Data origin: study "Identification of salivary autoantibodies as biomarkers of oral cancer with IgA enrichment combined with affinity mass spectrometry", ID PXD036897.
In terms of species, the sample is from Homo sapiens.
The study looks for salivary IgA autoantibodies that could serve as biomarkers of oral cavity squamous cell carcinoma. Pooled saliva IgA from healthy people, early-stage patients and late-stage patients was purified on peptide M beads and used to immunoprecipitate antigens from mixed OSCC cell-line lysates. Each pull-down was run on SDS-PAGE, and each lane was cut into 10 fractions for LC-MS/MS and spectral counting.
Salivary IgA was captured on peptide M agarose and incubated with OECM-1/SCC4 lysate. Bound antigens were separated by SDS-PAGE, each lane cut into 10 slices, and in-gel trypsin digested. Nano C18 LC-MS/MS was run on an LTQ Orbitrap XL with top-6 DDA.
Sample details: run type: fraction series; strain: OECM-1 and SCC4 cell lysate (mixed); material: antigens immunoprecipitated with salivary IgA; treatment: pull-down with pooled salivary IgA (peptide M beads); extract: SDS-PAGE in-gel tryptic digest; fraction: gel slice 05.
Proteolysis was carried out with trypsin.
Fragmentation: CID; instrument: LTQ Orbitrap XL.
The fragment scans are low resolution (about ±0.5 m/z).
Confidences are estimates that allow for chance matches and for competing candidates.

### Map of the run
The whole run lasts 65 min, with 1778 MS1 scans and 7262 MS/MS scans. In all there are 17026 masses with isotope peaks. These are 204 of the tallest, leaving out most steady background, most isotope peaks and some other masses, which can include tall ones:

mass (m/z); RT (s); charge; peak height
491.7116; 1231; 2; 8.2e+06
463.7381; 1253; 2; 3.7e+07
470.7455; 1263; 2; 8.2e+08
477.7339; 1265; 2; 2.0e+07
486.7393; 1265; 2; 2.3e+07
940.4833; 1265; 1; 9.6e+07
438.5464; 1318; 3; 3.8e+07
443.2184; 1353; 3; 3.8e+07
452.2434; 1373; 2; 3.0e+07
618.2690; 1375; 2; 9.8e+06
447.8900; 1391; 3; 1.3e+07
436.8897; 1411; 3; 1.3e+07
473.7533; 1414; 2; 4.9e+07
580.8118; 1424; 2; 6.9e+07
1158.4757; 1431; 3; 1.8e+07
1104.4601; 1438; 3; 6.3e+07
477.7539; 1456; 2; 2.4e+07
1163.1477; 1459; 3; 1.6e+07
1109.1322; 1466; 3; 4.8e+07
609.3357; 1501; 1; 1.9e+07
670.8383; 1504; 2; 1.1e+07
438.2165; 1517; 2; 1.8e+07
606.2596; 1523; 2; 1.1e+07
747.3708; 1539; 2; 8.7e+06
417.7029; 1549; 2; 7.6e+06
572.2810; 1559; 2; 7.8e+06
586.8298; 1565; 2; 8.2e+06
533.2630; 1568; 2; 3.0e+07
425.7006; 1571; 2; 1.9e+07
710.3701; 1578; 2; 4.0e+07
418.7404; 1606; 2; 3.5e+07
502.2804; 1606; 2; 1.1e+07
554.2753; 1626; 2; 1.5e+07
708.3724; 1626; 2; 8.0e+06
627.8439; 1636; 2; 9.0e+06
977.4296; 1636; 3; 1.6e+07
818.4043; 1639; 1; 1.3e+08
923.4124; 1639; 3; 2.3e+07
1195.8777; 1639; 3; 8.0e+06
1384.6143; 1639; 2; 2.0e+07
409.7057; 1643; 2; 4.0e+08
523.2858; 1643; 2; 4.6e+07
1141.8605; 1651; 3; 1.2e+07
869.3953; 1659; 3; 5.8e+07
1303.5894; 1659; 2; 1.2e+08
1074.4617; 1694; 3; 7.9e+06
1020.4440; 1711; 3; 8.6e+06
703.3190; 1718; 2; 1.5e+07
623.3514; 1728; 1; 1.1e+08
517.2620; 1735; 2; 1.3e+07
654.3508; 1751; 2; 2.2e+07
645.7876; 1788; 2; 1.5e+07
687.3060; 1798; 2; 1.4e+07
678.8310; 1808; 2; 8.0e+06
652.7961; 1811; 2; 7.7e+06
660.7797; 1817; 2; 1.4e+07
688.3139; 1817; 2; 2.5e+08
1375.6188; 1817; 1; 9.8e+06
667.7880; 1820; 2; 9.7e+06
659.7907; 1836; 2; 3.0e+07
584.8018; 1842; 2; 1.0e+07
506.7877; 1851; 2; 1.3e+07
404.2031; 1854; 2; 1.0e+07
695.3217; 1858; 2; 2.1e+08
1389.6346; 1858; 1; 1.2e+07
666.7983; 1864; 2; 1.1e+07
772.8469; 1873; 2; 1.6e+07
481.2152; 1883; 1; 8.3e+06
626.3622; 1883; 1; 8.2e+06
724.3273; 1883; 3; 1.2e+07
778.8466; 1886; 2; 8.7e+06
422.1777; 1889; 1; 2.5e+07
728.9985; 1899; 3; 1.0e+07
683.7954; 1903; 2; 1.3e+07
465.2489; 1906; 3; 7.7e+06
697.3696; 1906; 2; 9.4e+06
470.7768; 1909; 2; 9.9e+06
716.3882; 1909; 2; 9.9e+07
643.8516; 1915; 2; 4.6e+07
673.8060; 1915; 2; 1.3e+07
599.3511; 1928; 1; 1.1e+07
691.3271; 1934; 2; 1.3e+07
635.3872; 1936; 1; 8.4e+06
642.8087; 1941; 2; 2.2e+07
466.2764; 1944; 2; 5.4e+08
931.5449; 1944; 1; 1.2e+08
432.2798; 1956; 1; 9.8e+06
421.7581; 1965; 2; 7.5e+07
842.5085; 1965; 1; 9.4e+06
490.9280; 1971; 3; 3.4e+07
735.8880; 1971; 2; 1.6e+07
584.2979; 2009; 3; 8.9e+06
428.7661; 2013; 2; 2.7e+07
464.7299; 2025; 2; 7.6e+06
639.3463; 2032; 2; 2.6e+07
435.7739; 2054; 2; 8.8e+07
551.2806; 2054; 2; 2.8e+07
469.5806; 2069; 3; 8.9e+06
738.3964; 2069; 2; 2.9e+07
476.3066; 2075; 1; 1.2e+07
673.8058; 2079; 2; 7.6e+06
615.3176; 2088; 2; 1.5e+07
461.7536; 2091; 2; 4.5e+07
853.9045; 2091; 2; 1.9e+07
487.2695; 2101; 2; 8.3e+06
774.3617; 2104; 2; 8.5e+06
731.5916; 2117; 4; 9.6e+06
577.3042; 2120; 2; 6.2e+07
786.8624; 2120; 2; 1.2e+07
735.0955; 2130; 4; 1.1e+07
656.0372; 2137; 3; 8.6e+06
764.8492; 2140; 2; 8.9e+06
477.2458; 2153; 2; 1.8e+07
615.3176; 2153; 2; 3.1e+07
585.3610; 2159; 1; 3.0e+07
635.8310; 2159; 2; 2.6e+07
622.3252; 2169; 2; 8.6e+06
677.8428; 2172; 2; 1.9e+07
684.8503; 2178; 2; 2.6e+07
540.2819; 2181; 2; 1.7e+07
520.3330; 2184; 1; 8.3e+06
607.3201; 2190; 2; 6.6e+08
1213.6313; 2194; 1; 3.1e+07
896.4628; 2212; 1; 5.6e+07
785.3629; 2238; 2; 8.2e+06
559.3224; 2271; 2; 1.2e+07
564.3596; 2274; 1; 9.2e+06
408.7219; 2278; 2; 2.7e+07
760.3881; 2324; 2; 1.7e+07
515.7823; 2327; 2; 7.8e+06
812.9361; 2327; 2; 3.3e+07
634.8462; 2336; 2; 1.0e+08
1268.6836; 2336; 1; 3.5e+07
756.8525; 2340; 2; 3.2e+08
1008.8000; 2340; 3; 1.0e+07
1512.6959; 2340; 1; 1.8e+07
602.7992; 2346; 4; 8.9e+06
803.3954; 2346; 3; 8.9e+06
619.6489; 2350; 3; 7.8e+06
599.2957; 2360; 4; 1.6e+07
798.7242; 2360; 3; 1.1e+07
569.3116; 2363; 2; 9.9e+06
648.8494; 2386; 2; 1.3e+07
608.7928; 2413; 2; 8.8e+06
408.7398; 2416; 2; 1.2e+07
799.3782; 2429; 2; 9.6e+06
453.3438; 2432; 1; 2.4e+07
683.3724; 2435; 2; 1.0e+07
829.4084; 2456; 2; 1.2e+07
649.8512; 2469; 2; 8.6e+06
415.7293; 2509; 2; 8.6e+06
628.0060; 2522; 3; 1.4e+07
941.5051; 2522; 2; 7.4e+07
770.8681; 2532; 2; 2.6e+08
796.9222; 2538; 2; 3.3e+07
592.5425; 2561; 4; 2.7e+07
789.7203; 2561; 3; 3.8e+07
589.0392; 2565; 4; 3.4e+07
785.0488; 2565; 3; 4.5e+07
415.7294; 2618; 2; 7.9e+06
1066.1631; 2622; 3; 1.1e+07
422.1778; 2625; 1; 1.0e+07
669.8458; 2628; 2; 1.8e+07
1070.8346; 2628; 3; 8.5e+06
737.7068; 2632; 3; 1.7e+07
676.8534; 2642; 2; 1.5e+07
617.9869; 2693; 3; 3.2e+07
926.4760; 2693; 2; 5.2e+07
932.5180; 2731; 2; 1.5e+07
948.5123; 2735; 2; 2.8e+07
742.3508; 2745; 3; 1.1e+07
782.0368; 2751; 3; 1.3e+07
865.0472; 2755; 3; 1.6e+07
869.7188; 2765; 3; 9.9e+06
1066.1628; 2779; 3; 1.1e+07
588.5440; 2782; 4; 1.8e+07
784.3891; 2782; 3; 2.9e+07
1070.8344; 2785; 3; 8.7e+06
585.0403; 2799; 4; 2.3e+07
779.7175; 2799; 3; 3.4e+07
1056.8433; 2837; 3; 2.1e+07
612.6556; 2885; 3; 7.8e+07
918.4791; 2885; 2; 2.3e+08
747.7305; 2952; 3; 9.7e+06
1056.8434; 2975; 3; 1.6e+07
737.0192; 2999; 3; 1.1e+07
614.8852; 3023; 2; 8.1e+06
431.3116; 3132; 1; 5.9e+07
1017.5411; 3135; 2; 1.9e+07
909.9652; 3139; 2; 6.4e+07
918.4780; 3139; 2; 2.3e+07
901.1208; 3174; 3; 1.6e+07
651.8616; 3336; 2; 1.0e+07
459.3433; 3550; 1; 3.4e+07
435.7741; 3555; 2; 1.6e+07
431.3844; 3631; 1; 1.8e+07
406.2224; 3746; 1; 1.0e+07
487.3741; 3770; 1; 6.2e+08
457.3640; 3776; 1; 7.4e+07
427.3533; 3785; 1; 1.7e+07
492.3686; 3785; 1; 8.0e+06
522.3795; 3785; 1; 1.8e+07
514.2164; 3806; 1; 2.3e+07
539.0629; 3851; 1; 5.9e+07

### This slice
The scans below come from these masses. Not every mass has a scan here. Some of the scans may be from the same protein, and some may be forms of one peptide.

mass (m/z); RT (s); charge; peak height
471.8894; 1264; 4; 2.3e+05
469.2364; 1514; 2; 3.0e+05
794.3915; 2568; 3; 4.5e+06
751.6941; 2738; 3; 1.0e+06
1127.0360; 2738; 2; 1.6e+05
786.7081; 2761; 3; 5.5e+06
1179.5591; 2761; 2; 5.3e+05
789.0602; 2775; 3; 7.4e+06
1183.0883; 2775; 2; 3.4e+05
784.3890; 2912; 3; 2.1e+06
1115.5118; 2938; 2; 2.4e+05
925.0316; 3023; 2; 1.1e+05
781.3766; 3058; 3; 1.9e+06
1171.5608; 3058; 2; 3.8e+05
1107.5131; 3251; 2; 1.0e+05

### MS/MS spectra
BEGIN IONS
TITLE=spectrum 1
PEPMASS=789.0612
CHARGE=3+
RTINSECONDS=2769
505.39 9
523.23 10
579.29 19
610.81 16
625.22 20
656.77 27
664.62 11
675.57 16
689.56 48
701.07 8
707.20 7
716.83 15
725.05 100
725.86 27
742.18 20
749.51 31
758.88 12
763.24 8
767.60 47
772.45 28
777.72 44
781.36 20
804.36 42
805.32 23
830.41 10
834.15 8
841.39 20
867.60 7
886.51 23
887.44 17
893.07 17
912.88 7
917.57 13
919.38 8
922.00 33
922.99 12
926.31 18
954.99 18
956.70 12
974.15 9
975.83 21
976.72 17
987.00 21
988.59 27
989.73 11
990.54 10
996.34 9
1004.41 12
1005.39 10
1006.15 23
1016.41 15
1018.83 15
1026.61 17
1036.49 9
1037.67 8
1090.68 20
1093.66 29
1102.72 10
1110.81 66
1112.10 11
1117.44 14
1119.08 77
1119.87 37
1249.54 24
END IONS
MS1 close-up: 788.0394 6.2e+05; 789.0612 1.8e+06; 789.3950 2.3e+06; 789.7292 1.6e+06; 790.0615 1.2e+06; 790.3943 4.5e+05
Marked peaks: 523.23 (y4), 707.20 (y6 +LA), 804.36 (y7 +P), 917.57 (y8 +L), 988.59 (y9 +A), 1117.44 (y10 +E), 1090.68 (y19(2+)), 1119.08 (y20(2+) +G), 689.56 (b12(2+)), 725.05 (b13(2+) +A), 781.36 (b14(2+) +L), 922.00 (b17(2+) +PLA), 763.24 (y14-NH3(2+)), 1036.49 (b9-H2O), 912.88 (b17-H2O(2+)), 805.32 (y7+i), 989.73 (y9+i)
Candidates, best first:
* KGE[Methyl]TFSC[Carbamidomethyl]MVGHEALPLAFTQK | 0.80
Protein: Immunoglobulin alpha-2 heavy chain (P0DOX2) (or a close relative), if the peptide is right

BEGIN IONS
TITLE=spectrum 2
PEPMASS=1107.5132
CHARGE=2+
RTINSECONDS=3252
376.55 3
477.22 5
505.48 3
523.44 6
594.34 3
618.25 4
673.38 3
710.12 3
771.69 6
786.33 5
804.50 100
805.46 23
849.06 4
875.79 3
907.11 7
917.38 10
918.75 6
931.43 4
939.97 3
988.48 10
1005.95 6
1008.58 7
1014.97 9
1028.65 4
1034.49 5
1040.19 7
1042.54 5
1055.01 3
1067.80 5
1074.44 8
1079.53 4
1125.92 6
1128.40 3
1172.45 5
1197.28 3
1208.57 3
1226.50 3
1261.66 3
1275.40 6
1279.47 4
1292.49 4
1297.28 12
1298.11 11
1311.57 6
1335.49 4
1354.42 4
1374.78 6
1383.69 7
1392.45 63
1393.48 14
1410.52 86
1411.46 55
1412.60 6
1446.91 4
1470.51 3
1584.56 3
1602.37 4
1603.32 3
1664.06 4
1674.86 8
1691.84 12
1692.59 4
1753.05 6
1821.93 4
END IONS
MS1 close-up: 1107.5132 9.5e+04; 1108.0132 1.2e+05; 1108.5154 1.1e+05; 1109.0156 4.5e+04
Marked peaks: no ion series assigned
Candidates, best first: no confident match

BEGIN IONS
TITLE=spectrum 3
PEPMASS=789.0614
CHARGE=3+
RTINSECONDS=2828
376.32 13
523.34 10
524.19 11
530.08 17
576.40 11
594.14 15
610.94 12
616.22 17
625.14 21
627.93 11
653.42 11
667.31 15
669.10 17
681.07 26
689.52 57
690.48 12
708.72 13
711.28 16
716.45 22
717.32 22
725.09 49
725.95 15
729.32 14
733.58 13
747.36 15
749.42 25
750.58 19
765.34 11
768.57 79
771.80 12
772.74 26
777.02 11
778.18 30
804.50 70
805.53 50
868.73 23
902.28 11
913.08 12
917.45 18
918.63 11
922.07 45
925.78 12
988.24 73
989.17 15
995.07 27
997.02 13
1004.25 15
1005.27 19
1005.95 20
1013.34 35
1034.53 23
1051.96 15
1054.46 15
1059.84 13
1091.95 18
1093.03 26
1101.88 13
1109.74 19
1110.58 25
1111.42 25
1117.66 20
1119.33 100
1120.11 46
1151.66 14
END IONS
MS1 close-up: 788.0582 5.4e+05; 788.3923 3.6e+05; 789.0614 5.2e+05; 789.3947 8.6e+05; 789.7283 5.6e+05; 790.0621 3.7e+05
Marked peaks: 376.32 (y3 +TQK), 523.34 (y4 +F), 594.14 (y5 +A), 804.50 (y7 +PL), 917.45 (y8 +L), 1117.66 (y10 +EA), 627.93 (y11(2+) +H), 1119.33 (y20(2+)), 1054.46 (b9), 1111.42 (b10 +G), 689.52 (b12(2+) +HE), 725.09 (b13(2+) +A), 922.07 (b17(2+)), 918.63 (y8+i)
Candidates, best first:
* KGE[Methyl]TFSC[Carbamidomethyl]MVGHEALPLAFTQK | 0.65
Protein: Immunoglobulin alpha-2 heavy chain (P0DOX2) (or a close relative), if the peptide is right

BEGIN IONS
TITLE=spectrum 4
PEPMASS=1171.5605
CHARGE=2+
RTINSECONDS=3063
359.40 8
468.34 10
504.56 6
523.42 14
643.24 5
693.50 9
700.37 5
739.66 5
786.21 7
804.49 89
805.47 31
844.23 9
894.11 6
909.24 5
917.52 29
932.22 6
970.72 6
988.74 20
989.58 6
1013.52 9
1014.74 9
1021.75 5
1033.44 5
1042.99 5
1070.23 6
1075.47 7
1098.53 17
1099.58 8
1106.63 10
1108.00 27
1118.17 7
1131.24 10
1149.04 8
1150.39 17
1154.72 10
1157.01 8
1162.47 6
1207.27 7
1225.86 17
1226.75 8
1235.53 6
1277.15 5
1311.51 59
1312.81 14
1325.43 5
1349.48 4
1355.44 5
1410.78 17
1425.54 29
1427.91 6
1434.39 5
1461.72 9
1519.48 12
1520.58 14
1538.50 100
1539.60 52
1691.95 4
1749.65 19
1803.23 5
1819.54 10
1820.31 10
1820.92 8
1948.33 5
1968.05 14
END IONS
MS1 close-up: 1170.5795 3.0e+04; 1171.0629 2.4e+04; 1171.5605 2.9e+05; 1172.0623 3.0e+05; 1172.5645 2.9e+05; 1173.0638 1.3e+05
Marked peaks: 523.42 (y4), 804.49 (y7 +PLA), 917.52 (y8 +L), 988.74 (y9 +A), 1311.51 (y12 +GHE), 1410.78 (y13 +V), 1108.00 (y20(2+)), 932.22 (b8), 1425.54 (b13), 1538.50 (b14 +L), 359.40 (y3-NH3), 970.72 (y9-H2O), 1013.52 (b9-H2O), 1520.58 (b14-H2O), 1098.53 (b20(2+) or y20-H2O(2+)), 1162.47 (parent-H2O(2+)), 805.47 (y7+i), 989.58 (y9+i), 1539.60 (b14+i)
Candidates, best first:
* KGETFSC[Trioxidation]MVGHEALPLAFTQK | 0.80
Protein: Immunoglobulin alpha-2 heavy chain (P0DOX2) (or a close relative), if the peptide is right

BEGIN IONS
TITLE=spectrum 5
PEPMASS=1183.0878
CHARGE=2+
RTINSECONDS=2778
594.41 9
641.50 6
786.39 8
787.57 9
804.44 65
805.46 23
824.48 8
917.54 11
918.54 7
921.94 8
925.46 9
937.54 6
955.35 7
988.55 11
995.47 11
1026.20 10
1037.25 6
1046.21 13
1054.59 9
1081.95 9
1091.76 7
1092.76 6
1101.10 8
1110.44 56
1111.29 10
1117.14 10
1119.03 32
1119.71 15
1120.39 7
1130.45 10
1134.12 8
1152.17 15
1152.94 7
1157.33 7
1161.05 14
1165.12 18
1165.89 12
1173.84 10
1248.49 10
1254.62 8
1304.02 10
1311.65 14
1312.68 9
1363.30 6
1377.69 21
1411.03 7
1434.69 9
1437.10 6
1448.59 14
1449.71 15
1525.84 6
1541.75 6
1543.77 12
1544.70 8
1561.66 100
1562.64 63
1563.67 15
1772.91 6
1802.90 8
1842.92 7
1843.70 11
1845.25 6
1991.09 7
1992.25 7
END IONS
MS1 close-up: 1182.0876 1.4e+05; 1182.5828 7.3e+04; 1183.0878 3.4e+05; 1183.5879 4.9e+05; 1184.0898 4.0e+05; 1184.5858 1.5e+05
Marked peaks: 594.41 (y5), 804.44 (y7 +PL), 917.54 (y8 +L), 988.55 (y9 +A), 1254.62 (y11 +HE), 1311.65 (y12 +G), 1541.75 (y14 +MV), 1802.90 (y16 +SC[Propionamide]), 1026.20 (y18(2+) +TF), 1119.03 (y20(2+) +GE), 824.48 (b7), 955.35 (b8 +M), 1054.59 (b9 +V), 1248.49 (b11 +GH), 1377.69 (b12 +E), 1448.59 (b13 +A), 1561.66 (b14 +L), 1842.92 (b17 +PLA), 921.94 (b17(2+)), 995.47 (b18(2+) +F), 1046.21 (b19(2+) +T), 786.39 (y7-H2O), 1543.77 (b14-H2O), 1110.44 (b20(2+) or y20-H2O(2+)), 1173.84 (parent-H2O(2+)), 805.46 (y7+i), 918.54 (y8+i), 1312.68 (y12+i), 1449.71 (b13+i), 1562.64 (b14+i)
Candidates, best first:
* KGETFSC[Propionamide]MVGHEALPLAFTQK | 0.70
Protein: Immunoglobulin alpha-2 heavy chain (P0DOX2) (or a close relative), if the peptide is right

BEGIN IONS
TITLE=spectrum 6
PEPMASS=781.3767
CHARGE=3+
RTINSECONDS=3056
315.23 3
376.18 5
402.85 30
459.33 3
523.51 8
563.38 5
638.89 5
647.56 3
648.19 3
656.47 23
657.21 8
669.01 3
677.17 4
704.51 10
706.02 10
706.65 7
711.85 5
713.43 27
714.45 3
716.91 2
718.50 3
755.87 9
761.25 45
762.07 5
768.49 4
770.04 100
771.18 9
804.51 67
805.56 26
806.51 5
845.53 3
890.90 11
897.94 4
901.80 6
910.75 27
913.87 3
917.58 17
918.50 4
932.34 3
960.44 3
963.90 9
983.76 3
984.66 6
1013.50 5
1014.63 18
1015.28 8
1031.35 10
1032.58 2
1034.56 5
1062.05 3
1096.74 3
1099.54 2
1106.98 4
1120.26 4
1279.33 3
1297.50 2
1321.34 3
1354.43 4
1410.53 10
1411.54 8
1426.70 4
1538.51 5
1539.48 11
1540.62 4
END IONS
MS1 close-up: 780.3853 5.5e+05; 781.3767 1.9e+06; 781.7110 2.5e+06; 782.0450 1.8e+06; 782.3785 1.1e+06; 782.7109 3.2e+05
Marked peaks: 376.18 (y3 +TQK), 523.51 (y4 +F), 804.51 (y7 +PLA), 402.85 (y7(2+)), 917.58 (y8 +L), 459.33 (y8(2+)), 706.02 (y13(2+)), 890.90 (y16(2+) +SC[Trioxidation]M), 963.90 (y17(2+) +F), 1014.63 (y18(2+) +T), 315.23 (b3 +KGE), 563.38 (b5 +TF), 932.34 (b8 +SC[Trioxidation]M), 1031.35 (b9 +V), 1354.43 (b12 +GHE), 713.43 (b13(2+) +A), 1538.51 (b14 +L), 770.04 (b14(2+)), 910.75 (b17(2+) +PLA), 1034.56 (b19(2+) +FT), 1013.50 (b9-H2O), 704.51 (b13-H2O(2+)), 656.47 (y12(2+) or b18(3+)), 761.25 (b14-H2O(2+) or b14-NH3(2+)), 805.56 (y7+i), 918.50 (y8+i)
Candidates, best first:
* KGETFSC[Trioxidation]MVGHEALPLAFTQK | 0.85
Protein: Immunoglobulin alpha-2 heavy chain (P0DOX2) (or a close relative)

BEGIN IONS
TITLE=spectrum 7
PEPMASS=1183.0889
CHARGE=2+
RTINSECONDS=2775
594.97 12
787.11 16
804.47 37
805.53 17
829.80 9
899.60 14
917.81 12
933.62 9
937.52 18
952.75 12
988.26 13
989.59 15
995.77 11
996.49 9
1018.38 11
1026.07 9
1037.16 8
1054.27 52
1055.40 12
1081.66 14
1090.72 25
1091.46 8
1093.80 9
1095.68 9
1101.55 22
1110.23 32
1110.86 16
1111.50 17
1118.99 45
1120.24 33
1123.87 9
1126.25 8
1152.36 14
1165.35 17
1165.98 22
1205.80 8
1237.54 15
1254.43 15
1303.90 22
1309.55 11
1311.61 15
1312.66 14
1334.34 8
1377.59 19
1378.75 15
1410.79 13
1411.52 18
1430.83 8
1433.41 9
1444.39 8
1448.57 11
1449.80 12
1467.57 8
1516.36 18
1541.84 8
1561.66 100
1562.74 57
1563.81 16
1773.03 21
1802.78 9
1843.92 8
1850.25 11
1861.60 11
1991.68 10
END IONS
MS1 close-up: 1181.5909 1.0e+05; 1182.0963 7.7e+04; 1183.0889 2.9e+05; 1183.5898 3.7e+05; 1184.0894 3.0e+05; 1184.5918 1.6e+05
Against scan 6, this peptide measures about 23.05 Da heavier. Shared peaks include that scan's y7. Moved by the same mass, divided by the ion's charge: scan 6's b9 to 1054.27, b12 to 1377.59, b14 to 1561.66, y18(2+) to 1026.07.
Marked peaks: 804.47 (y7), 1254.43 (y11), 1311.61 (y12 +G), 1410.79 (y13 +V), 1541.84 (y14 +M), 1802.78 (y16 +SC[Propionamide]), 1026.07 (y18(2+) +TF), 1090.72 (y19(2+) +E), 1118.99 (y20(2+) +G), 1054.27 (b9), 1111.50 (b10 +G), 1377.59 (b12 +HE), 1448.57 (b13 +A), 1561.66 (b14 +L), 1237.54 (y11-NH3), 937.52 (b8-H2O), 1110.23 (b20(2+) or y20-H2O(2+)), 805.53 (y7+i), 1055.40 (b9+i), 1312.66 (y12+i), 1378.75 (b12+i), 1562.74 (b14+i)
Candidates, best first:
* KGETFSC[Propionamide]MVGHEALPLAFTQK | 0.70
Protein: Immunoglobulin alpha-2 heavy chain (P0DOX2) (or a close relative), if the peptide is right

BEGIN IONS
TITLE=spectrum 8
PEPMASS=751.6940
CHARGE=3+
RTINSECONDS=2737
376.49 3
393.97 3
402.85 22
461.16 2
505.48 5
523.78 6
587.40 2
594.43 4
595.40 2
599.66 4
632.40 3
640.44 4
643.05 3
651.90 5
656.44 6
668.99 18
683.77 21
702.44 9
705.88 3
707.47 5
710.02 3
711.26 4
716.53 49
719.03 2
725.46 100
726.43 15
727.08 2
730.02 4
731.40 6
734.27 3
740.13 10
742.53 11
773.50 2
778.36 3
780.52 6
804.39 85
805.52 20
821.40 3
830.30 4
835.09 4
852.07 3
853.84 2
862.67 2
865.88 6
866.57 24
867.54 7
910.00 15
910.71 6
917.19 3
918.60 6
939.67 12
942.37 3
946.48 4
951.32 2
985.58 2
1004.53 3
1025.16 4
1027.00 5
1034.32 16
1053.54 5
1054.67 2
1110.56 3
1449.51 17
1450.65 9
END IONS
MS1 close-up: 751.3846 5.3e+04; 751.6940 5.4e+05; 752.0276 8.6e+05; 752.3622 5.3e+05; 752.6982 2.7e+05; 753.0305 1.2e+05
Relative to scan 6, the neutral mass is about 89.05 Da lighter. The peaks in common include scan 6's y7, y7(2+) and y13(2+). Moved by the same mass, divided by the ion's charge: that scan's b9 to 942.37 (b8 here), b13(2+) to 668.99 (b12(2+) here), b14 to 1449.51 (b13 here), b14(2+) to 725.46 (b13(2+) here), b17(2+) to 865.88 (b16(2+) here).
Marked peaks: 594.43 (y5), 707.47 (y6 +L), 804.39 (y7 +P), 402.85 (y7(2+)), 656.44 (y12(2+)), 705.88 (y13(2+) +V), 866.57 (y15(2+) +C[Propionamide]M[Oxidation]), 910.00 (y16(2+) +S), 1034.32 (y18(2+) +TF), 942.37 (b8), 668.99 (b12(2+)), 1449.51 (b13 +L), 725.46 (b13(2+)), 830.30 (b15(2+) +PL), 865.88 (b16(2+) +A), 939.67 (b17(2+) +F), 683.77 (y18-H2O(3+)), 716.53 (b13-H2O(2+)), 805.52 (y7+i), 1450.65 (b13+i)
Candidates, best first:
* GETFSC[Propionamide]M[Oxidation]VGHEALPLAFTQK | 0.90
Protein: Immunoglobulin alpha-2 heavy chain (P0DOX2) (or a close relative)

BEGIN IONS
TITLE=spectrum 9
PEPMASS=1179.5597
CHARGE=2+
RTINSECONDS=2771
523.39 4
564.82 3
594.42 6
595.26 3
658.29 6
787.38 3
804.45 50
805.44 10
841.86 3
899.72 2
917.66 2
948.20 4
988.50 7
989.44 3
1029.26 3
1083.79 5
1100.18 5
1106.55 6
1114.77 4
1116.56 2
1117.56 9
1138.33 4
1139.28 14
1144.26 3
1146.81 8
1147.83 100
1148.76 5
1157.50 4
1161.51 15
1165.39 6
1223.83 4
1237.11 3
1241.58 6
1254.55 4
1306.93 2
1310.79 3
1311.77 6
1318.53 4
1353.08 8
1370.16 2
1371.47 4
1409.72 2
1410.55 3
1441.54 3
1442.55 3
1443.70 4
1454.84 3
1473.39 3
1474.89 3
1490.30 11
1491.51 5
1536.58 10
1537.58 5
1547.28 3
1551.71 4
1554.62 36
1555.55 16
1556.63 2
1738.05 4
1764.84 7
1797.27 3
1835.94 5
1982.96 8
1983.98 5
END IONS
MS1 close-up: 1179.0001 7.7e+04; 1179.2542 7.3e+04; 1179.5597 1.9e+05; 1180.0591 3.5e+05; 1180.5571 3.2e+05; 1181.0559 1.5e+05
Relative to scan 6, this peptide measures about 16.00 Da heavier. The peaks in common include scan 6's y4, y7 and y8. Moved by the same mass: that scan's b8 to 948.20, b14 to 1554.62.
Marked peaks: 523.39 (y4), 594.42 (y5 +A), 804.45 (y7 +PL), 917.66 (y8 +L), 988.50 (y9 +A), 1117.56 (y10 +E), 1311.77 (y12 +GH), 948.20 (b8), 1241.58 (b11 +VGH), 1441.54 (b13 +EA), 1554.62 (b14 +L), 1764.84 (b16 +PL), 1835.94 (b17 +A), 1982.96 (b18 +F), 899.72 (y8-H2O), 1536.58 (b14-H2O), 595.26 (y5+i), 805.44 (y7+i), 989.44 (y9+i), 1555.55 (b14+i), 1983.98 (b18+i)
Candidates, best first:
* KGETFSC[Trioxidation]M[Oxidation]VGHEALPLAFTQK | 0.80
Protein: Immunoglobulin alpha-2 heavy chain (P0DOX2) (or a close relative), if the peptide is right

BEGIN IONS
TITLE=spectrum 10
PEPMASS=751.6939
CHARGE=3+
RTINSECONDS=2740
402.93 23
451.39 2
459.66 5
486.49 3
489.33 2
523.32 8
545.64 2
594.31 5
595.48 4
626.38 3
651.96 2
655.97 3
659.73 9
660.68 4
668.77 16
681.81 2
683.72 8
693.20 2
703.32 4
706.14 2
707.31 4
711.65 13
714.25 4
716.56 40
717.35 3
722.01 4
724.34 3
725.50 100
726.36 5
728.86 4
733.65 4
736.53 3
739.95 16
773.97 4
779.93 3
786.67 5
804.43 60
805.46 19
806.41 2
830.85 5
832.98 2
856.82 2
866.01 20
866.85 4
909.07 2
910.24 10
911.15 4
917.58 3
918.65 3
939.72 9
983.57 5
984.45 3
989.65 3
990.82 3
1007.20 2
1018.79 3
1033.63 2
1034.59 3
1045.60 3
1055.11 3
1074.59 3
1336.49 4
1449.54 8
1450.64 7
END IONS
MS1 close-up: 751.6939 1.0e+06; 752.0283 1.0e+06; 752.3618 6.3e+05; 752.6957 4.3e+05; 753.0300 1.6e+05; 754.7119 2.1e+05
The same precursor as scan 8 and at about the same time. A modification may sit on another residue here, which would move the fragments between the two sites. Shared peaks include that scan's b13, b13(2+), b16(2+), b17(2+), y5, y6, y7 and y7(2+).
Marked peaks: 523.32 (y4), 594.31 (y5 +A), 707.31 (y6 +L), 804.43 (y7 +P), 402.93 (y7(2+)), 917.58 (y8 +L), 983.57 (y17(2+)), 1336.49 (b12), 668.77 (b12(2+)), 1449.54 (b13 +L), 725.50 (b13(2+)), 773.97 (b14(2+) +P), 866.01 (b16(2+) +LA), 939.72 (b17(2+) +F), 659.73 (b12-H2O(2+)), 716.56 (b13-H2O(2+)), 910.24 (y16(2+) or b8-H2O), 805.46 (y7+i), 1450.64 (b13+i)
Candidates, best first:
* GETFSC[Carbamidomethyl]M[Oxidation]VGHE[Methyl]ALPLAFTQK | 0.75
Protein: Immunoglobulin alpha-2 heavy chain (P0DOX2) (or a close relative), if the peptide is right

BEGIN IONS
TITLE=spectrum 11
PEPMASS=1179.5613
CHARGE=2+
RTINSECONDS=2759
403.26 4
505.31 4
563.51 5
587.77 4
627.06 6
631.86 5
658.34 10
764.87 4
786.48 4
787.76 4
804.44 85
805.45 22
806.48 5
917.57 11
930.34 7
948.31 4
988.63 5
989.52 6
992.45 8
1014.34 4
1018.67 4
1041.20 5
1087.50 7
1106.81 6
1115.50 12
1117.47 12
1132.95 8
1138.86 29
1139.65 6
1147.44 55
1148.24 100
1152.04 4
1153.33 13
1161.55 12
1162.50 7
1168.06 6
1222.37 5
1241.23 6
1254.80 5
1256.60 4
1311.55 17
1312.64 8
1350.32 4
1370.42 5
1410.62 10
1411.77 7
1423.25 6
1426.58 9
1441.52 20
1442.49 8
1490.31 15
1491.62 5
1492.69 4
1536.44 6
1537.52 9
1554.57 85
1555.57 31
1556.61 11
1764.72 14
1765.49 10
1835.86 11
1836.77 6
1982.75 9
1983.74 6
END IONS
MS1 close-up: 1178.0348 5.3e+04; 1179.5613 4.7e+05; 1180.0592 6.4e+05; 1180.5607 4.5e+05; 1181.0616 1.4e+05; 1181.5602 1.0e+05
Relative to scan 6, the neutral mass is about 16.00 Da heavier. Recurring here: that scan's y7 and y8. Shifted by that mass: scan 6's b8 to 948.31, b12 to 1370.42, b14 to 1554.57.
Marked peaks: 804.44 (y7), 917.57 (y8 +L), 988.63 (y9 +A), 1117.47 (y10 +E), 1254.80 (y11 +H), 1311.55 (y12 +G), 1410.62 (y13 +V), 1115.50 (y20(2+)), 948.31 (b8), 1241.23 (b11 +VGH), 1370.42 (b12 +E), 1441.52 (b13 +A), 1554.57 (b14 +L), 1764.72 (b16 +PL), 1835.86 (b17 +A), 1982.75 (b18 +F), 505.31 (y4-H2O), 786.48 (y7-H2O), 930.34 (b8-H2O), 1536.44 (b14-H2O), 1537.52 (b14-NH3), 805.45 (y7+i), 1312.64 (y12+i), 1411.77 (y13+i), 1442.49 (b13+i), 1555.57 (b14+i), 1836.77 (b17+i), 1983.74 (b18+i)
Candidates, best first:
* KGETFSC[Trioxidation]M[Oxidation]VGHEALPLAFTQK | 0.85
Protein: Immunoglobulin alpha-2 heavy chain (P0DOX2) (or a close relative)

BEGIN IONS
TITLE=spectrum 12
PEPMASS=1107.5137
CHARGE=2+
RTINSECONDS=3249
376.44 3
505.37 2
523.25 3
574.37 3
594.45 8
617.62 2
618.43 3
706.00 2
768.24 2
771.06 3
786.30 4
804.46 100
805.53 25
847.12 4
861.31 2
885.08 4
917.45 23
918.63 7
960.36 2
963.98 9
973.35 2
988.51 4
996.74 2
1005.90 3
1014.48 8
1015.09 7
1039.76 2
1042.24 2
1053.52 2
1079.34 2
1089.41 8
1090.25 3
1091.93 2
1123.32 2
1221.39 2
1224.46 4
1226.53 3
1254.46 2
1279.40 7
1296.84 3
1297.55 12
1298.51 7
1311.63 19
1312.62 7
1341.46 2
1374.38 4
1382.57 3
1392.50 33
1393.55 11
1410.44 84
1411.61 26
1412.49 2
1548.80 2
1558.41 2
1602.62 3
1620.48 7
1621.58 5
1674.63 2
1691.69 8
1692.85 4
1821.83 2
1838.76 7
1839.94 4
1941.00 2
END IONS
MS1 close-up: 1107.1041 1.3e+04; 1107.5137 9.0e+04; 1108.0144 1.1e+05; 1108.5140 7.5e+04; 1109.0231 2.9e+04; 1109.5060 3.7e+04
Marked peaks: no ion series assigned
Candidates, best first: no reliable match

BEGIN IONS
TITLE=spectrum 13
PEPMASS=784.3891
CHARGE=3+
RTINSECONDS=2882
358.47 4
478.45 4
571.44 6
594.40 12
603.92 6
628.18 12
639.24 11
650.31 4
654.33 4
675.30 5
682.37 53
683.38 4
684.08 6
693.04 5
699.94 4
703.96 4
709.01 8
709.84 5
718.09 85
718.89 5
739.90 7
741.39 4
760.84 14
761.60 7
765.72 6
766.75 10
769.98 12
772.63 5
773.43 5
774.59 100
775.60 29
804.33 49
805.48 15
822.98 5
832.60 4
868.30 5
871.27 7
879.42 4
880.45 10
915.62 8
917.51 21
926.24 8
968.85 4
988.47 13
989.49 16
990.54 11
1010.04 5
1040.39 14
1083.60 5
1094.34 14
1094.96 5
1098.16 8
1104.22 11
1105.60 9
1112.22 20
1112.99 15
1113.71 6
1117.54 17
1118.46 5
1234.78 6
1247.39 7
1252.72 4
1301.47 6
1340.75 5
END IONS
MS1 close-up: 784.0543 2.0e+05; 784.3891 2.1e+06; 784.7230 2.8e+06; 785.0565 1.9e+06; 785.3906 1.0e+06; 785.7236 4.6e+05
Compared with scan 6, this peptide measures about 9.04 Da heavier. Recurring here: that scan's y7 and y8. Shifted by that mass, divided by the ion's charge: that scan's b9 to 1040.39, b13(2+) to 718.09, b14(2+) to 774.59.
Marked peaks: 594.40 (y5), 804.33 (y7 +PL), 917.51 (y8 +L), 1117.54 (y10 +EA), 628.18 (y11(2+) +H), 1083.60 (y19(2+)), 1112.22 (y20(2+) +G), 650.31 (b6), 1040.39 (b9 +C[Carbamidomethyl]MV), 682.37 (b12(2+) +GHE), 718.09 (b13(2+) +A), 774.59 (b14(2+) +L), 822.98 (b15(2+) +P), 879.42 (b16(2+) +L), 709.01 (b13-H2O(2+)), 988.47 (y9 or b18(2+)), 805.48 (y7+i), 1118.46 (y10+i)
Candidates, best first:
* KGETFSC[Carbamidomethyl]MVGHEALPLAFTQK | 0.99
Protein: Immunoglobulin alpha-2 heavy chain (P0DOX2) (or a close relative)

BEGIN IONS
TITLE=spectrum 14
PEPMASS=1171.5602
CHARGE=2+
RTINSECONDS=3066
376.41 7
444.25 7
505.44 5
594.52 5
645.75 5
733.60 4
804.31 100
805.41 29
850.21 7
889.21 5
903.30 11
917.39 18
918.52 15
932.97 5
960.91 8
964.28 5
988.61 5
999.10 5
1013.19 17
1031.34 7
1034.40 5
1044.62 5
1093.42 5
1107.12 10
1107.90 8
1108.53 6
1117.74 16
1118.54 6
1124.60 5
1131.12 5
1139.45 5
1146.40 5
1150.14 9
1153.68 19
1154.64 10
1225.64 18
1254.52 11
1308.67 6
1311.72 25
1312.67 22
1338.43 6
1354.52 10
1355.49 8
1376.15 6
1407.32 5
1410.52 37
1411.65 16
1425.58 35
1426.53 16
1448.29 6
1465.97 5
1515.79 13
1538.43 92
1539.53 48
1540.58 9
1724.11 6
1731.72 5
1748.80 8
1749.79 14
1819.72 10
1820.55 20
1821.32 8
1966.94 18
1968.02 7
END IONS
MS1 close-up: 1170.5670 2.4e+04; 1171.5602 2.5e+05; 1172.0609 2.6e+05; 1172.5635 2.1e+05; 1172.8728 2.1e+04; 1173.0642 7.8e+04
The same neutral mass as scan 6, in a different charge state and at about the same time. The peaks in common include scan 6's b9, b12, b14, y3, y7, y8 and y17(2+).
Marked peaks: 376.41 (y3 +TQK), 594.52 (y5 +AF), 804.31 (y7 +PL), 917.39 (y8 +L), 988.61 (y9 +A), 1117.74 (y10 +E), 1254.52 (y11 +H), 1311.72 (y12 +G), 1410.52 (y13 +V), 964.28 (y17(2+)), 1031.34 (b9), 1225.64 (b11 +GH), 1354.52 (b12 +E), 1425.58 (b13 +A), 1538.43 (b14 +L), 1748.80 (b16 +PL), 1819.72 (b17 +A), 1966.94 (b18 +F), 505.44 (y4-H2O), 1013.19 (b9-H2O), 1731.72 (b16-NH3), 805.41 (y7+i), 1312.67 (y12+i), 1355.49 (b12+i), 1411.65 (y13+i), 1426.53 (b13+i), 1539.53 (b14+i), 1968.02 (b18+i)
Candidates, best first:
* KGETFSC[Trioxidation]MVGHEALPLAFTQK | 0.70
Protein: Immunoglobulin alpha-2 heavy chain (P0DOX2) (or a close relative), if the peptide is right

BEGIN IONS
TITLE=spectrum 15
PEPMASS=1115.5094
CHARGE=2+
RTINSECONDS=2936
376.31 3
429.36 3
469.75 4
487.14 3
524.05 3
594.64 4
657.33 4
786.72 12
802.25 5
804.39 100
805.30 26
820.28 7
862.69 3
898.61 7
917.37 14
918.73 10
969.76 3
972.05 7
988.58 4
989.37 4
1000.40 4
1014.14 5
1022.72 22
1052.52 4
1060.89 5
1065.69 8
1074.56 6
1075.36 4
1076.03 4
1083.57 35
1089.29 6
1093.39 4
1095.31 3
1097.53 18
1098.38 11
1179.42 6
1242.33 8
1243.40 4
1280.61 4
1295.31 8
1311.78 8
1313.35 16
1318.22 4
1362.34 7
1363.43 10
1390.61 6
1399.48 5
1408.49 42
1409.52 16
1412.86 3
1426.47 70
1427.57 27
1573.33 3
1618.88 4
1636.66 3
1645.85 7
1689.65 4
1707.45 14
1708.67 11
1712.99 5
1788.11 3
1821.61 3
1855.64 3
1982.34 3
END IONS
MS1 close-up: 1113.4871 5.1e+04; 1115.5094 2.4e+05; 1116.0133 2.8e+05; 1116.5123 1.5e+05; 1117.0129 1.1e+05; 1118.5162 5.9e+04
Against scan 11, this peptide measures about 128.10 Da lighter. Recurring here: scan 11's y7, y8 and y9. Moved by the same mass: scan 11's b8 to 820.28 (b7 here), b12 to 1242.33 (b11 here), b13 to 1313.35 (b12 here), b14 to 1426.47 (b13 here), b16 to 1636.66 (b15 here).
Marked peaks: 376.31 (y3 +TQK), 804.39 (y7), 917.37 (y8 +L), 988.58 (y9 +A), 1708.67 (y15), 972.05 (y17(2+) +FS), 1022.72 (y18(2+) +T), 820.28 (b7), 1242.33 (b11), 1313.35 (b12 +A), 1426.47 (b13 +L), 1636.66 (b15 +PL), 1707.45 (b16 +A), 802.25 (b7-H2O), 1095.31 (b10-H2O), 1295.31 (b12-H2O), 1408.49 (b13-H2O), 1689.65 (b16-H2O), 918.73 (b17-H2O(2+)), 805.30 (y7+i), 1243.40 (b11+i), 1409.52 (b13-H2O+i), 1427.57 (b13+i)
Candidates, best first:
* GETFSC[Trioxidation]M[Oxidation]VGHEALPLAFTQK | 0.90
Protein: Immunoglobulin alpha-2 heavy chain (P0DOX2) (or a close relative)

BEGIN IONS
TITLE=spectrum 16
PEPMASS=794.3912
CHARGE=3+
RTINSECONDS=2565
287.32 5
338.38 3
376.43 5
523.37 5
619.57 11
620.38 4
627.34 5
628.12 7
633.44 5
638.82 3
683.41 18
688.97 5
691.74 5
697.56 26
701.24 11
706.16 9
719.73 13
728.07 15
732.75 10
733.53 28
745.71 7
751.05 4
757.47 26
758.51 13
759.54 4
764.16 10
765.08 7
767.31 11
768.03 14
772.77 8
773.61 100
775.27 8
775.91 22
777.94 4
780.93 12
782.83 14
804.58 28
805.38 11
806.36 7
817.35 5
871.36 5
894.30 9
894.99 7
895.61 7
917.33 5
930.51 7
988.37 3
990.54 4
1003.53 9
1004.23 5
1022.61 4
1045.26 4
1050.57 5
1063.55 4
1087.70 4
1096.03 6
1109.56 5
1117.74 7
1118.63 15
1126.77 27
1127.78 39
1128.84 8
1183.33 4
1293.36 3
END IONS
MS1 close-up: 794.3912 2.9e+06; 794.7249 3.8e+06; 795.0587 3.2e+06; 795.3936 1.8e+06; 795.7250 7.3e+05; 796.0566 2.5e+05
Compared with scan 13, this peptide measures about 30.01 Da heavier. The peaks in common include that scan's y7, y10 and y11(2+).
Marked peaks: 523.37 (y4), 804.58 (y7 +PLA), 1117.74 (y10 +EAL), 628.12 (y11(2+) +H), 706.16 (y13(2+) +VG), 1003.53 (b18(2+)), 732.75 (b13(2+) or y19(3+)), 805.38 (y7+i)
Candidates, best first:
* KGE[Methyl]TFSC[Carbamidomethyl]M[Oxidation]VGHEALPLAFTQK | 0.75
Protein: Immunoglobulin alpha-2 heavy chain (P0DOX2) (or a close relative), if the peptide is right

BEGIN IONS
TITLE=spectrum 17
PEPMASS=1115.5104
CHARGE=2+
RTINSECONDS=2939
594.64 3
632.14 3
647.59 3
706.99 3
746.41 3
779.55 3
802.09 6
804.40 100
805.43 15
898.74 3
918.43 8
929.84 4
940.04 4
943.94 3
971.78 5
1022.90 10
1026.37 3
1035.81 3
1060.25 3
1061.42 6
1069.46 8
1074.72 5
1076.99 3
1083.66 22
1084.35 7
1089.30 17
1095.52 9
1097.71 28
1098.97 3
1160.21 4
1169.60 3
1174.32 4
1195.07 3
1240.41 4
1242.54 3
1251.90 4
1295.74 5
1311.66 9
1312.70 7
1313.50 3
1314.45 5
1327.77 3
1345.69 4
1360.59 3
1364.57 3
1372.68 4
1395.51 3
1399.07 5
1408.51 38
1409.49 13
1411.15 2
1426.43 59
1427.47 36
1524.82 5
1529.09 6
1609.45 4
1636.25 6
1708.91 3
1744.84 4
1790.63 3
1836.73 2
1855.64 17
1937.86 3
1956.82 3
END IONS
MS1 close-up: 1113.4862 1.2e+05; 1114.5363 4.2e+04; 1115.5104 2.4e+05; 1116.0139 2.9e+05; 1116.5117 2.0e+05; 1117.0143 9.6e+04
Same precursor as scan 15 and at about the same time. Shared peaks include that scan's b11, b13, y7, y15 and y18(2+).
Marked peaks: 804.40 (y7), 1311.66 (y12), 779.55 (y14(2+) +M[Oxidation]V), 1708.91 (y15 +C[Trioxidation]), 1022.90 (y18(2+) +TFS), 1242.54 (b11), 1426.43 (b13 +AL), 802.09 (b7-H2O), 1095.52 (b10-H2O), 1408.51 (b13-H2O), 1836.73 (b17-H2O), 1937.86 (b18-H2O), 805.43 (y7+i), 1312.70 (y12+i), 1409.49 (b13-H2O+i), 1427.47 (b13+i)
Candidates, best first:
* GETFSC[Trioxidation]M[Oxidation]VGHEALPLAFTQK | 0.90
Protein: Immunoglobulin alpha-2 heavy chain (P0DOX2) (or a close relative)

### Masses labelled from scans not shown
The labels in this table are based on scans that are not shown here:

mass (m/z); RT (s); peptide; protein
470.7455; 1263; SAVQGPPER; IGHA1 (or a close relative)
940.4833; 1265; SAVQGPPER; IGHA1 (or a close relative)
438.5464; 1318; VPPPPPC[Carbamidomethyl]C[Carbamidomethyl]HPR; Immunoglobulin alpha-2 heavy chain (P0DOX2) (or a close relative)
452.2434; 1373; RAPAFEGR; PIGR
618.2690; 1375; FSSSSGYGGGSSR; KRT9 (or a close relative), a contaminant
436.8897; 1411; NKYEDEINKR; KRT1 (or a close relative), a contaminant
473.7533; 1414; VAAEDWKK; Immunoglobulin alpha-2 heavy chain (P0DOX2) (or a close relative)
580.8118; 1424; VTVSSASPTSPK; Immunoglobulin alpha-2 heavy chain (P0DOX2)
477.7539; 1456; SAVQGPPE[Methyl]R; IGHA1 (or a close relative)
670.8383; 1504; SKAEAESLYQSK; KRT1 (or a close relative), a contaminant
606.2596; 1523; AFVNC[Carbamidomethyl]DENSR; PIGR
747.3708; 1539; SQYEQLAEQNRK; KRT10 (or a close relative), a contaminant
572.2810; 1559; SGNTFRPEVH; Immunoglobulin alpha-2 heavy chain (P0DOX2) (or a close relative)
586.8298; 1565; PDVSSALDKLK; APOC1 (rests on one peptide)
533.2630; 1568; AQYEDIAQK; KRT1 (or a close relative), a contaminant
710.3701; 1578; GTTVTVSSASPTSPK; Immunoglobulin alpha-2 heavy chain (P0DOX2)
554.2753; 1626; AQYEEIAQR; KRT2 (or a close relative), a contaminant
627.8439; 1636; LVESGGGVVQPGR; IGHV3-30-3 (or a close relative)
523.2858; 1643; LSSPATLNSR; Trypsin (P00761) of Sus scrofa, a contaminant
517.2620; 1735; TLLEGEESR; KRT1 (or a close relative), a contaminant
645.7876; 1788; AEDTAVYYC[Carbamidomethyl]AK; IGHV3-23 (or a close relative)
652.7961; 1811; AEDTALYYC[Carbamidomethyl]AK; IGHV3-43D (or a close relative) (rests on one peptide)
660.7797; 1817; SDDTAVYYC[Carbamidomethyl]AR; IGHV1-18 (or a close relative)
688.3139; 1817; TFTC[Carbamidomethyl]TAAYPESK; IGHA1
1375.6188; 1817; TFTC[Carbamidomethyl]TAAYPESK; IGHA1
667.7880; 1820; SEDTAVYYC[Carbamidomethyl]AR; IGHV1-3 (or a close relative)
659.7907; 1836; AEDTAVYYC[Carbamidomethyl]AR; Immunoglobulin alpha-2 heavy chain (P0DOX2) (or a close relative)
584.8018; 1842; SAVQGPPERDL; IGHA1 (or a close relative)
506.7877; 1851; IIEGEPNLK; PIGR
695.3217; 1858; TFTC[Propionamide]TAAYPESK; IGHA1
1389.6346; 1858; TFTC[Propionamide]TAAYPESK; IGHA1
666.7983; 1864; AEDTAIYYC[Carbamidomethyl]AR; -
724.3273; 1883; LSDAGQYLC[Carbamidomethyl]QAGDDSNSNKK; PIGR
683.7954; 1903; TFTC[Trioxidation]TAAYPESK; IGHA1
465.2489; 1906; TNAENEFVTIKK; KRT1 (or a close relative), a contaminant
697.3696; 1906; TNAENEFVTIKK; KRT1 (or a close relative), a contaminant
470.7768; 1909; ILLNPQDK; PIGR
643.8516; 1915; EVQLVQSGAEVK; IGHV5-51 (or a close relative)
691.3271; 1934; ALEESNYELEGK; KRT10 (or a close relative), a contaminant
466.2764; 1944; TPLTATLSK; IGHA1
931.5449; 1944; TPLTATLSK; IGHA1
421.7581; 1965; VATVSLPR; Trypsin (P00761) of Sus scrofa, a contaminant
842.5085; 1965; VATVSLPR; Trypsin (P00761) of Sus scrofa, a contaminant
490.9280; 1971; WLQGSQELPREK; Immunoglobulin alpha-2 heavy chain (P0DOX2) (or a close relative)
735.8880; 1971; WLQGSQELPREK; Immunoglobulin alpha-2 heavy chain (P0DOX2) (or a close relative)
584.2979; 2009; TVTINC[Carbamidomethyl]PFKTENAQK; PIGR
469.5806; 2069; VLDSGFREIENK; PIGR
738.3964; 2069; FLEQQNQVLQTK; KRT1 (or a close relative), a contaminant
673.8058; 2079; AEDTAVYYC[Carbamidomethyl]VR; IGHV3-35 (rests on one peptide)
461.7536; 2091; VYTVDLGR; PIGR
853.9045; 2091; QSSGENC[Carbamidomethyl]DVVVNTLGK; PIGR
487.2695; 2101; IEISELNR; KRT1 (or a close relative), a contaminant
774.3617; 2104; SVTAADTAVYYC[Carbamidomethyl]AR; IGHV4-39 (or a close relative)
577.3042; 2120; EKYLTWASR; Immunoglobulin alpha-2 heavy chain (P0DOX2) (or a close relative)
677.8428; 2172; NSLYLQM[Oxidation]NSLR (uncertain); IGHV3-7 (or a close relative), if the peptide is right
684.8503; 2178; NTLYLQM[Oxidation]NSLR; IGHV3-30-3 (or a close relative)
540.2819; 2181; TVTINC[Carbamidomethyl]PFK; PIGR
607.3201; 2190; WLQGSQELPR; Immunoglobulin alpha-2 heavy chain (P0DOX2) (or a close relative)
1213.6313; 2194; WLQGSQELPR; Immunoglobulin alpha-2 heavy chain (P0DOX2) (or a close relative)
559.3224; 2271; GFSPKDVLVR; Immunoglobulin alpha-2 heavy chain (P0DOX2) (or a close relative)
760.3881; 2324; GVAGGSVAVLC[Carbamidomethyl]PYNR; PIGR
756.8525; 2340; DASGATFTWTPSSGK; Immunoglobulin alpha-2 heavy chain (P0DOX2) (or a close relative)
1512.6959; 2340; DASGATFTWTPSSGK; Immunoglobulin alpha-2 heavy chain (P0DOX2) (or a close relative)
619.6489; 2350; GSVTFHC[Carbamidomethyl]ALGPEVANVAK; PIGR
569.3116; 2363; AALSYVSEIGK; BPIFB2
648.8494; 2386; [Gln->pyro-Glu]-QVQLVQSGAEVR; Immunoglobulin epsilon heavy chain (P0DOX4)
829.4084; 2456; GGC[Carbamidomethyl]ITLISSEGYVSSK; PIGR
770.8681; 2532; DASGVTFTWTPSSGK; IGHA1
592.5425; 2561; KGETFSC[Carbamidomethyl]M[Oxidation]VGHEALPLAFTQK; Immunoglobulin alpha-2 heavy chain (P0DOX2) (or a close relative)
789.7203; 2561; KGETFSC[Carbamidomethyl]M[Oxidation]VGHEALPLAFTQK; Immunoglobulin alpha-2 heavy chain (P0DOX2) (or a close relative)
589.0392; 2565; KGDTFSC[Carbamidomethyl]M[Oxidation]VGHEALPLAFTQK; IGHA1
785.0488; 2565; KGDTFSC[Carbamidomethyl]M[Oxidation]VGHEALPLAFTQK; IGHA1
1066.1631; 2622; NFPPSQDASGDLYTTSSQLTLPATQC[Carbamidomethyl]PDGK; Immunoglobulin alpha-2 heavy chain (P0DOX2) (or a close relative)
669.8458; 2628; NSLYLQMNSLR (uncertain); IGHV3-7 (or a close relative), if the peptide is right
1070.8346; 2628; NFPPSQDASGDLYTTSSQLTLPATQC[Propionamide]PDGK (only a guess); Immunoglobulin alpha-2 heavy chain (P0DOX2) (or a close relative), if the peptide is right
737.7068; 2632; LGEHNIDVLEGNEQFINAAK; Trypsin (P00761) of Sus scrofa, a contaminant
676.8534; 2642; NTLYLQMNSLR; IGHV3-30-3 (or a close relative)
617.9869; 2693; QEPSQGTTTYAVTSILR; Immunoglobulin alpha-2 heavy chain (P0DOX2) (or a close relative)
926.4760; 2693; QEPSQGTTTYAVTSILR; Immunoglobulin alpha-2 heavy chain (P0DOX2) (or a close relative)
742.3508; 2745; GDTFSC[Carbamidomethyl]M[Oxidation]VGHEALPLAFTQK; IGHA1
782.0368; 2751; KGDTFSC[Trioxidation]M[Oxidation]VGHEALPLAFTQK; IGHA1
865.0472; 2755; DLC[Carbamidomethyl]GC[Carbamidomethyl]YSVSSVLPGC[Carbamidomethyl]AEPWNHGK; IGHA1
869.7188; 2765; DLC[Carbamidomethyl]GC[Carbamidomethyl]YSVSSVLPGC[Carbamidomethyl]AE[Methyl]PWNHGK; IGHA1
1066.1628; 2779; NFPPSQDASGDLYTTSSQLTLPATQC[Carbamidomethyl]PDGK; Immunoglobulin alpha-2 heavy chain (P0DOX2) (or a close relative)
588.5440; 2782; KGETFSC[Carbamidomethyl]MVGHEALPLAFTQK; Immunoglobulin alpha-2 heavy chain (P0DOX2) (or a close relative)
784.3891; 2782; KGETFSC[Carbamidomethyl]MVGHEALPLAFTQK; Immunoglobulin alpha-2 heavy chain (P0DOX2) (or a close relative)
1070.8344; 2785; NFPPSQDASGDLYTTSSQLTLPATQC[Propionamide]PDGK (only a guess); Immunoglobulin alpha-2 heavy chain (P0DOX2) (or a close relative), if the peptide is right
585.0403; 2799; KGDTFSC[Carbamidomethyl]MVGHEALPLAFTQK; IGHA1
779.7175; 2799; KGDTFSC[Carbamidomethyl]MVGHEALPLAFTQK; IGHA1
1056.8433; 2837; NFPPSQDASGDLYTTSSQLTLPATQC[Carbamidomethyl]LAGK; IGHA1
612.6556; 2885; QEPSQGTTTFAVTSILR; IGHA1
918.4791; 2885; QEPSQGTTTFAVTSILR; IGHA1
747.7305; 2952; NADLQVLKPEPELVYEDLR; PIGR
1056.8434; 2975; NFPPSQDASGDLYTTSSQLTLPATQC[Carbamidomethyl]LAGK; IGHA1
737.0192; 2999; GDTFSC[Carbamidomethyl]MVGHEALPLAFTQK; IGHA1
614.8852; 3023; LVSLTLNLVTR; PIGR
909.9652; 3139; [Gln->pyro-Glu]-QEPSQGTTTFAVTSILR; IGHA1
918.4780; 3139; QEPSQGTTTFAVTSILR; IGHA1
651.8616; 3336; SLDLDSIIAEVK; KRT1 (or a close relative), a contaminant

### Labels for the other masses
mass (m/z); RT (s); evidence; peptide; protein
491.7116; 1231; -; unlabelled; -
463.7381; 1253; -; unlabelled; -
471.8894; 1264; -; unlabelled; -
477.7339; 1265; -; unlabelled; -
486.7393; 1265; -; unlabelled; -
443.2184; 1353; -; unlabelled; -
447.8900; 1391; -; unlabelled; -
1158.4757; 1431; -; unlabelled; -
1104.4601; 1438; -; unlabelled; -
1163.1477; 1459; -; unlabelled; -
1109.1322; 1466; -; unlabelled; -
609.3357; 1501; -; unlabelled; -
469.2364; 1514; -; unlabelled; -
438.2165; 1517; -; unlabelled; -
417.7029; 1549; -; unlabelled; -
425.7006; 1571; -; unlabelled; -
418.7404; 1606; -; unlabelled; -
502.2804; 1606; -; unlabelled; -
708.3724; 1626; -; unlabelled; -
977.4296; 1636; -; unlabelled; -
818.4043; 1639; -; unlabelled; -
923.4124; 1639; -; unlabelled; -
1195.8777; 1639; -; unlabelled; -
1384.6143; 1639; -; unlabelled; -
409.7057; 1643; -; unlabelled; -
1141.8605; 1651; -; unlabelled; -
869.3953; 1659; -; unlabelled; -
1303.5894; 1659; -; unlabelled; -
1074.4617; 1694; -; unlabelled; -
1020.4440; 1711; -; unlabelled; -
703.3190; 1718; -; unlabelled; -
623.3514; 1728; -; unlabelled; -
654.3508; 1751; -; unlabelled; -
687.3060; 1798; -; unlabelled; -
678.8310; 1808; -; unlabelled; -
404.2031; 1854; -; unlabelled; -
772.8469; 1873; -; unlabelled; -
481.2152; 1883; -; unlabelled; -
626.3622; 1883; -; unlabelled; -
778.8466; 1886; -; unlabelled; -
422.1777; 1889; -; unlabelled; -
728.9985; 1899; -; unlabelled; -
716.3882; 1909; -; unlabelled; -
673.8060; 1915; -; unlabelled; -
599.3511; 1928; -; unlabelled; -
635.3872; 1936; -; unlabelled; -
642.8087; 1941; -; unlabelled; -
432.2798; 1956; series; probably an ethoxylated polymer, one of a series 44.026 Da apart in neutral mass; -
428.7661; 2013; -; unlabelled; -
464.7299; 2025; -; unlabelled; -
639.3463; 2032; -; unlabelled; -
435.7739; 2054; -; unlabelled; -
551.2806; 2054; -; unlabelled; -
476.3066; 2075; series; probably an ethoxylated polymer, one of a series 44.026 Da apart in neutral mass; -
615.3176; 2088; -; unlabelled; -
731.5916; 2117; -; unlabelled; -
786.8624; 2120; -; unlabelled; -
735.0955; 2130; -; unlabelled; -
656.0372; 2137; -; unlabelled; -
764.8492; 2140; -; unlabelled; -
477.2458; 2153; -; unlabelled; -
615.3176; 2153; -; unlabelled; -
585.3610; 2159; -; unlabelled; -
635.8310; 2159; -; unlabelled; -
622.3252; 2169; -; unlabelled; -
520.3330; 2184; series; probably an ethoxylated polymer, one of a series 44.026 Da apart in neutral mass; -
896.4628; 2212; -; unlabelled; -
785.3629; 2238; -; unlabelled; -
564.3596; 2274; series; probably an ethoxylated polymer, one of a series 44.026 Da apart in neutral mass; -
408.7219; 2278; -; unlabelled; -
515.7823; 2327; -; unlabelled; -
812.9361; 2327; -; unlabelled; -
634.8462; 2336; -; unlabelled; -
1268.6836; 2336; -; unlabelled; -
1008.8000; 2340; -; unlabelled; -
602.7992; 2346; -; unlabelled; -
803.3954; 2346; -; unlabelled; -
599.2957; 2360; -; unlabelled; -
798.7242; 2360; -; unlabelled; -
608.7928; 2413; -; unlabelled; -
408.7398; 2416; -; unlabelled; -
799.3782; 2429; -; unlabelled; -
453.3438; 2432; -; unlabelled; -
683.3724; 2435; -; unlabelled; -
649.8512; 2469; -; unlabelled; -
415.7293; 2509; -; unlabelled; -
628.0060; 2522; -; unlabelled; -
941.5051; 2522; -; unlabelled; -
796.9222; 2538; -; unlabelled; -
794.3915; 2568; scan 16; KGE[Methyl]TFSC[Carbamidomethyl]M[Oxidation]VGHEALPLAFTQK (uncertain); Immunoglobulin alpha-2 heavy chain (P0DOX2) (or a close relative), if the peptide is right
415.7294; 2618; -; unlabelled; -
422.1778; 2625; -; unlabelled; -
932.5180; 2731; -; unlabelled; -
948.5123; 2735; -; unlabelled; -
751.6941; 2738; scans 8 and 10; GETFSC[Propionamide]M[Oxidation]VGHEALPLAFTQK; Immunoglobulin alpha-2 heavy chain (P0DOX2) (or a close relative)
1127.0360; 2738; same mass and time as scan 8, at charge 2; GETFSC[Propionamide]M[Oxidation]VGHEALPLAFTQK; Immunoglobulin alpha-2 heavy chain (P0DOX2) (or a close relative)
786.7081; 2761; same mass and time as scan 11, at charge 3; KGETFSC[Trioxidation]M[Oxidation]VGHEALPLAFTQK; Immunoglobulin alpha-2 heavy chain (P0DOX2) (or a close relative)
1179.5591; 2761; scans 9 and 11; KGETFSC[Trioxidation]M[Oxidation]VGHEALPLAFTQK; Immunoglobulin alpha-2 heavy chain (P0DOX2) (or a close relative)
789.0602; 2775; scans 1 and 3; KGE[Methyl]TFSC[Carbamidomethyl]MVGHEALPLAFTQK (uncertain); Immunoglobulin alpha-2 heavy chain (P0DOX2) (or a close relative), if the peptide is right
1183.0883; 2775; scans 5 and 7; KGETFSC[Propionamide]MVGHEALPLAFTQK (uncertain); Immunoglobulin alpha-2 heavy chain (P0DOX2) (or a close relative), if the peptide is right
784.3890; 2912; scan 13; KGETFSC[Carbamidomethyl]MVGHEALPLAFTQK; Immunoglobulin alpha-2 heavy chain (P0DOX2) (or a close relative)
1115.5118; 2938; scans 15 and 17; GETFSC[Trioxidation]M[Oxidation]VGHEALPLAFTQK; Immunoglobulin alpha-2 heavy chain (P0DOX2) (or a close relative)
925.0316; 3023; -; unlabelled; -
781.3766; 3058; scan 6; KGETFSC[Trioxidation]MVGHEALPLAFTQK; Immunoglobulin alpha-2 heavy chain (P0DOX2) (or a close relative)
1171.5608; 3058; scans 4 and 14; KGETFSC[Trioxidation]MVGHEALPLAFTQK (uncertain); Immunoglobulin alpha-2 heavy chain (P0DOX2) (or a close relative), if the peptide is right
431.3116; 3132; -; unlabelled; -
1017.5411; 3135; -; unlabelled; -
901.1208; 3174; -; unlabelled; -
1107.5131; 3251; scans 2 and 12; unlabelled; -
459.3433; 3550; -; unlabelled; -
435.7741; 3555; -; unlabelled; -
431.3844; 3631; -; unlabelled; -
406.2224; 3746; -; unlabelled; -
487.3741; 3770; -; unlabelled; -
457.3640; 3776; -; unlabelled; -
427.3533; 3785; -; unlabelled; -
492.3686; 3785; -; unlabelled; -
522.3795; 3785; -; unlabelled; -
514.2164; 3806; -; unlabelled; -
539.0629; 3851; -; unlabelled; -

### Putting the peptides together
- Scans 6, 8, 11, 13, 15 and 17: 2 peptides of Immunoglobulin alpha-2 heavy chain (P0DOX2). These scans cover residues 409-429 of its 455 residues. Each could also come from a close relative. Scans 1, 3, 4, 5, 7, 9, 10, 14 and 16 may belong here too.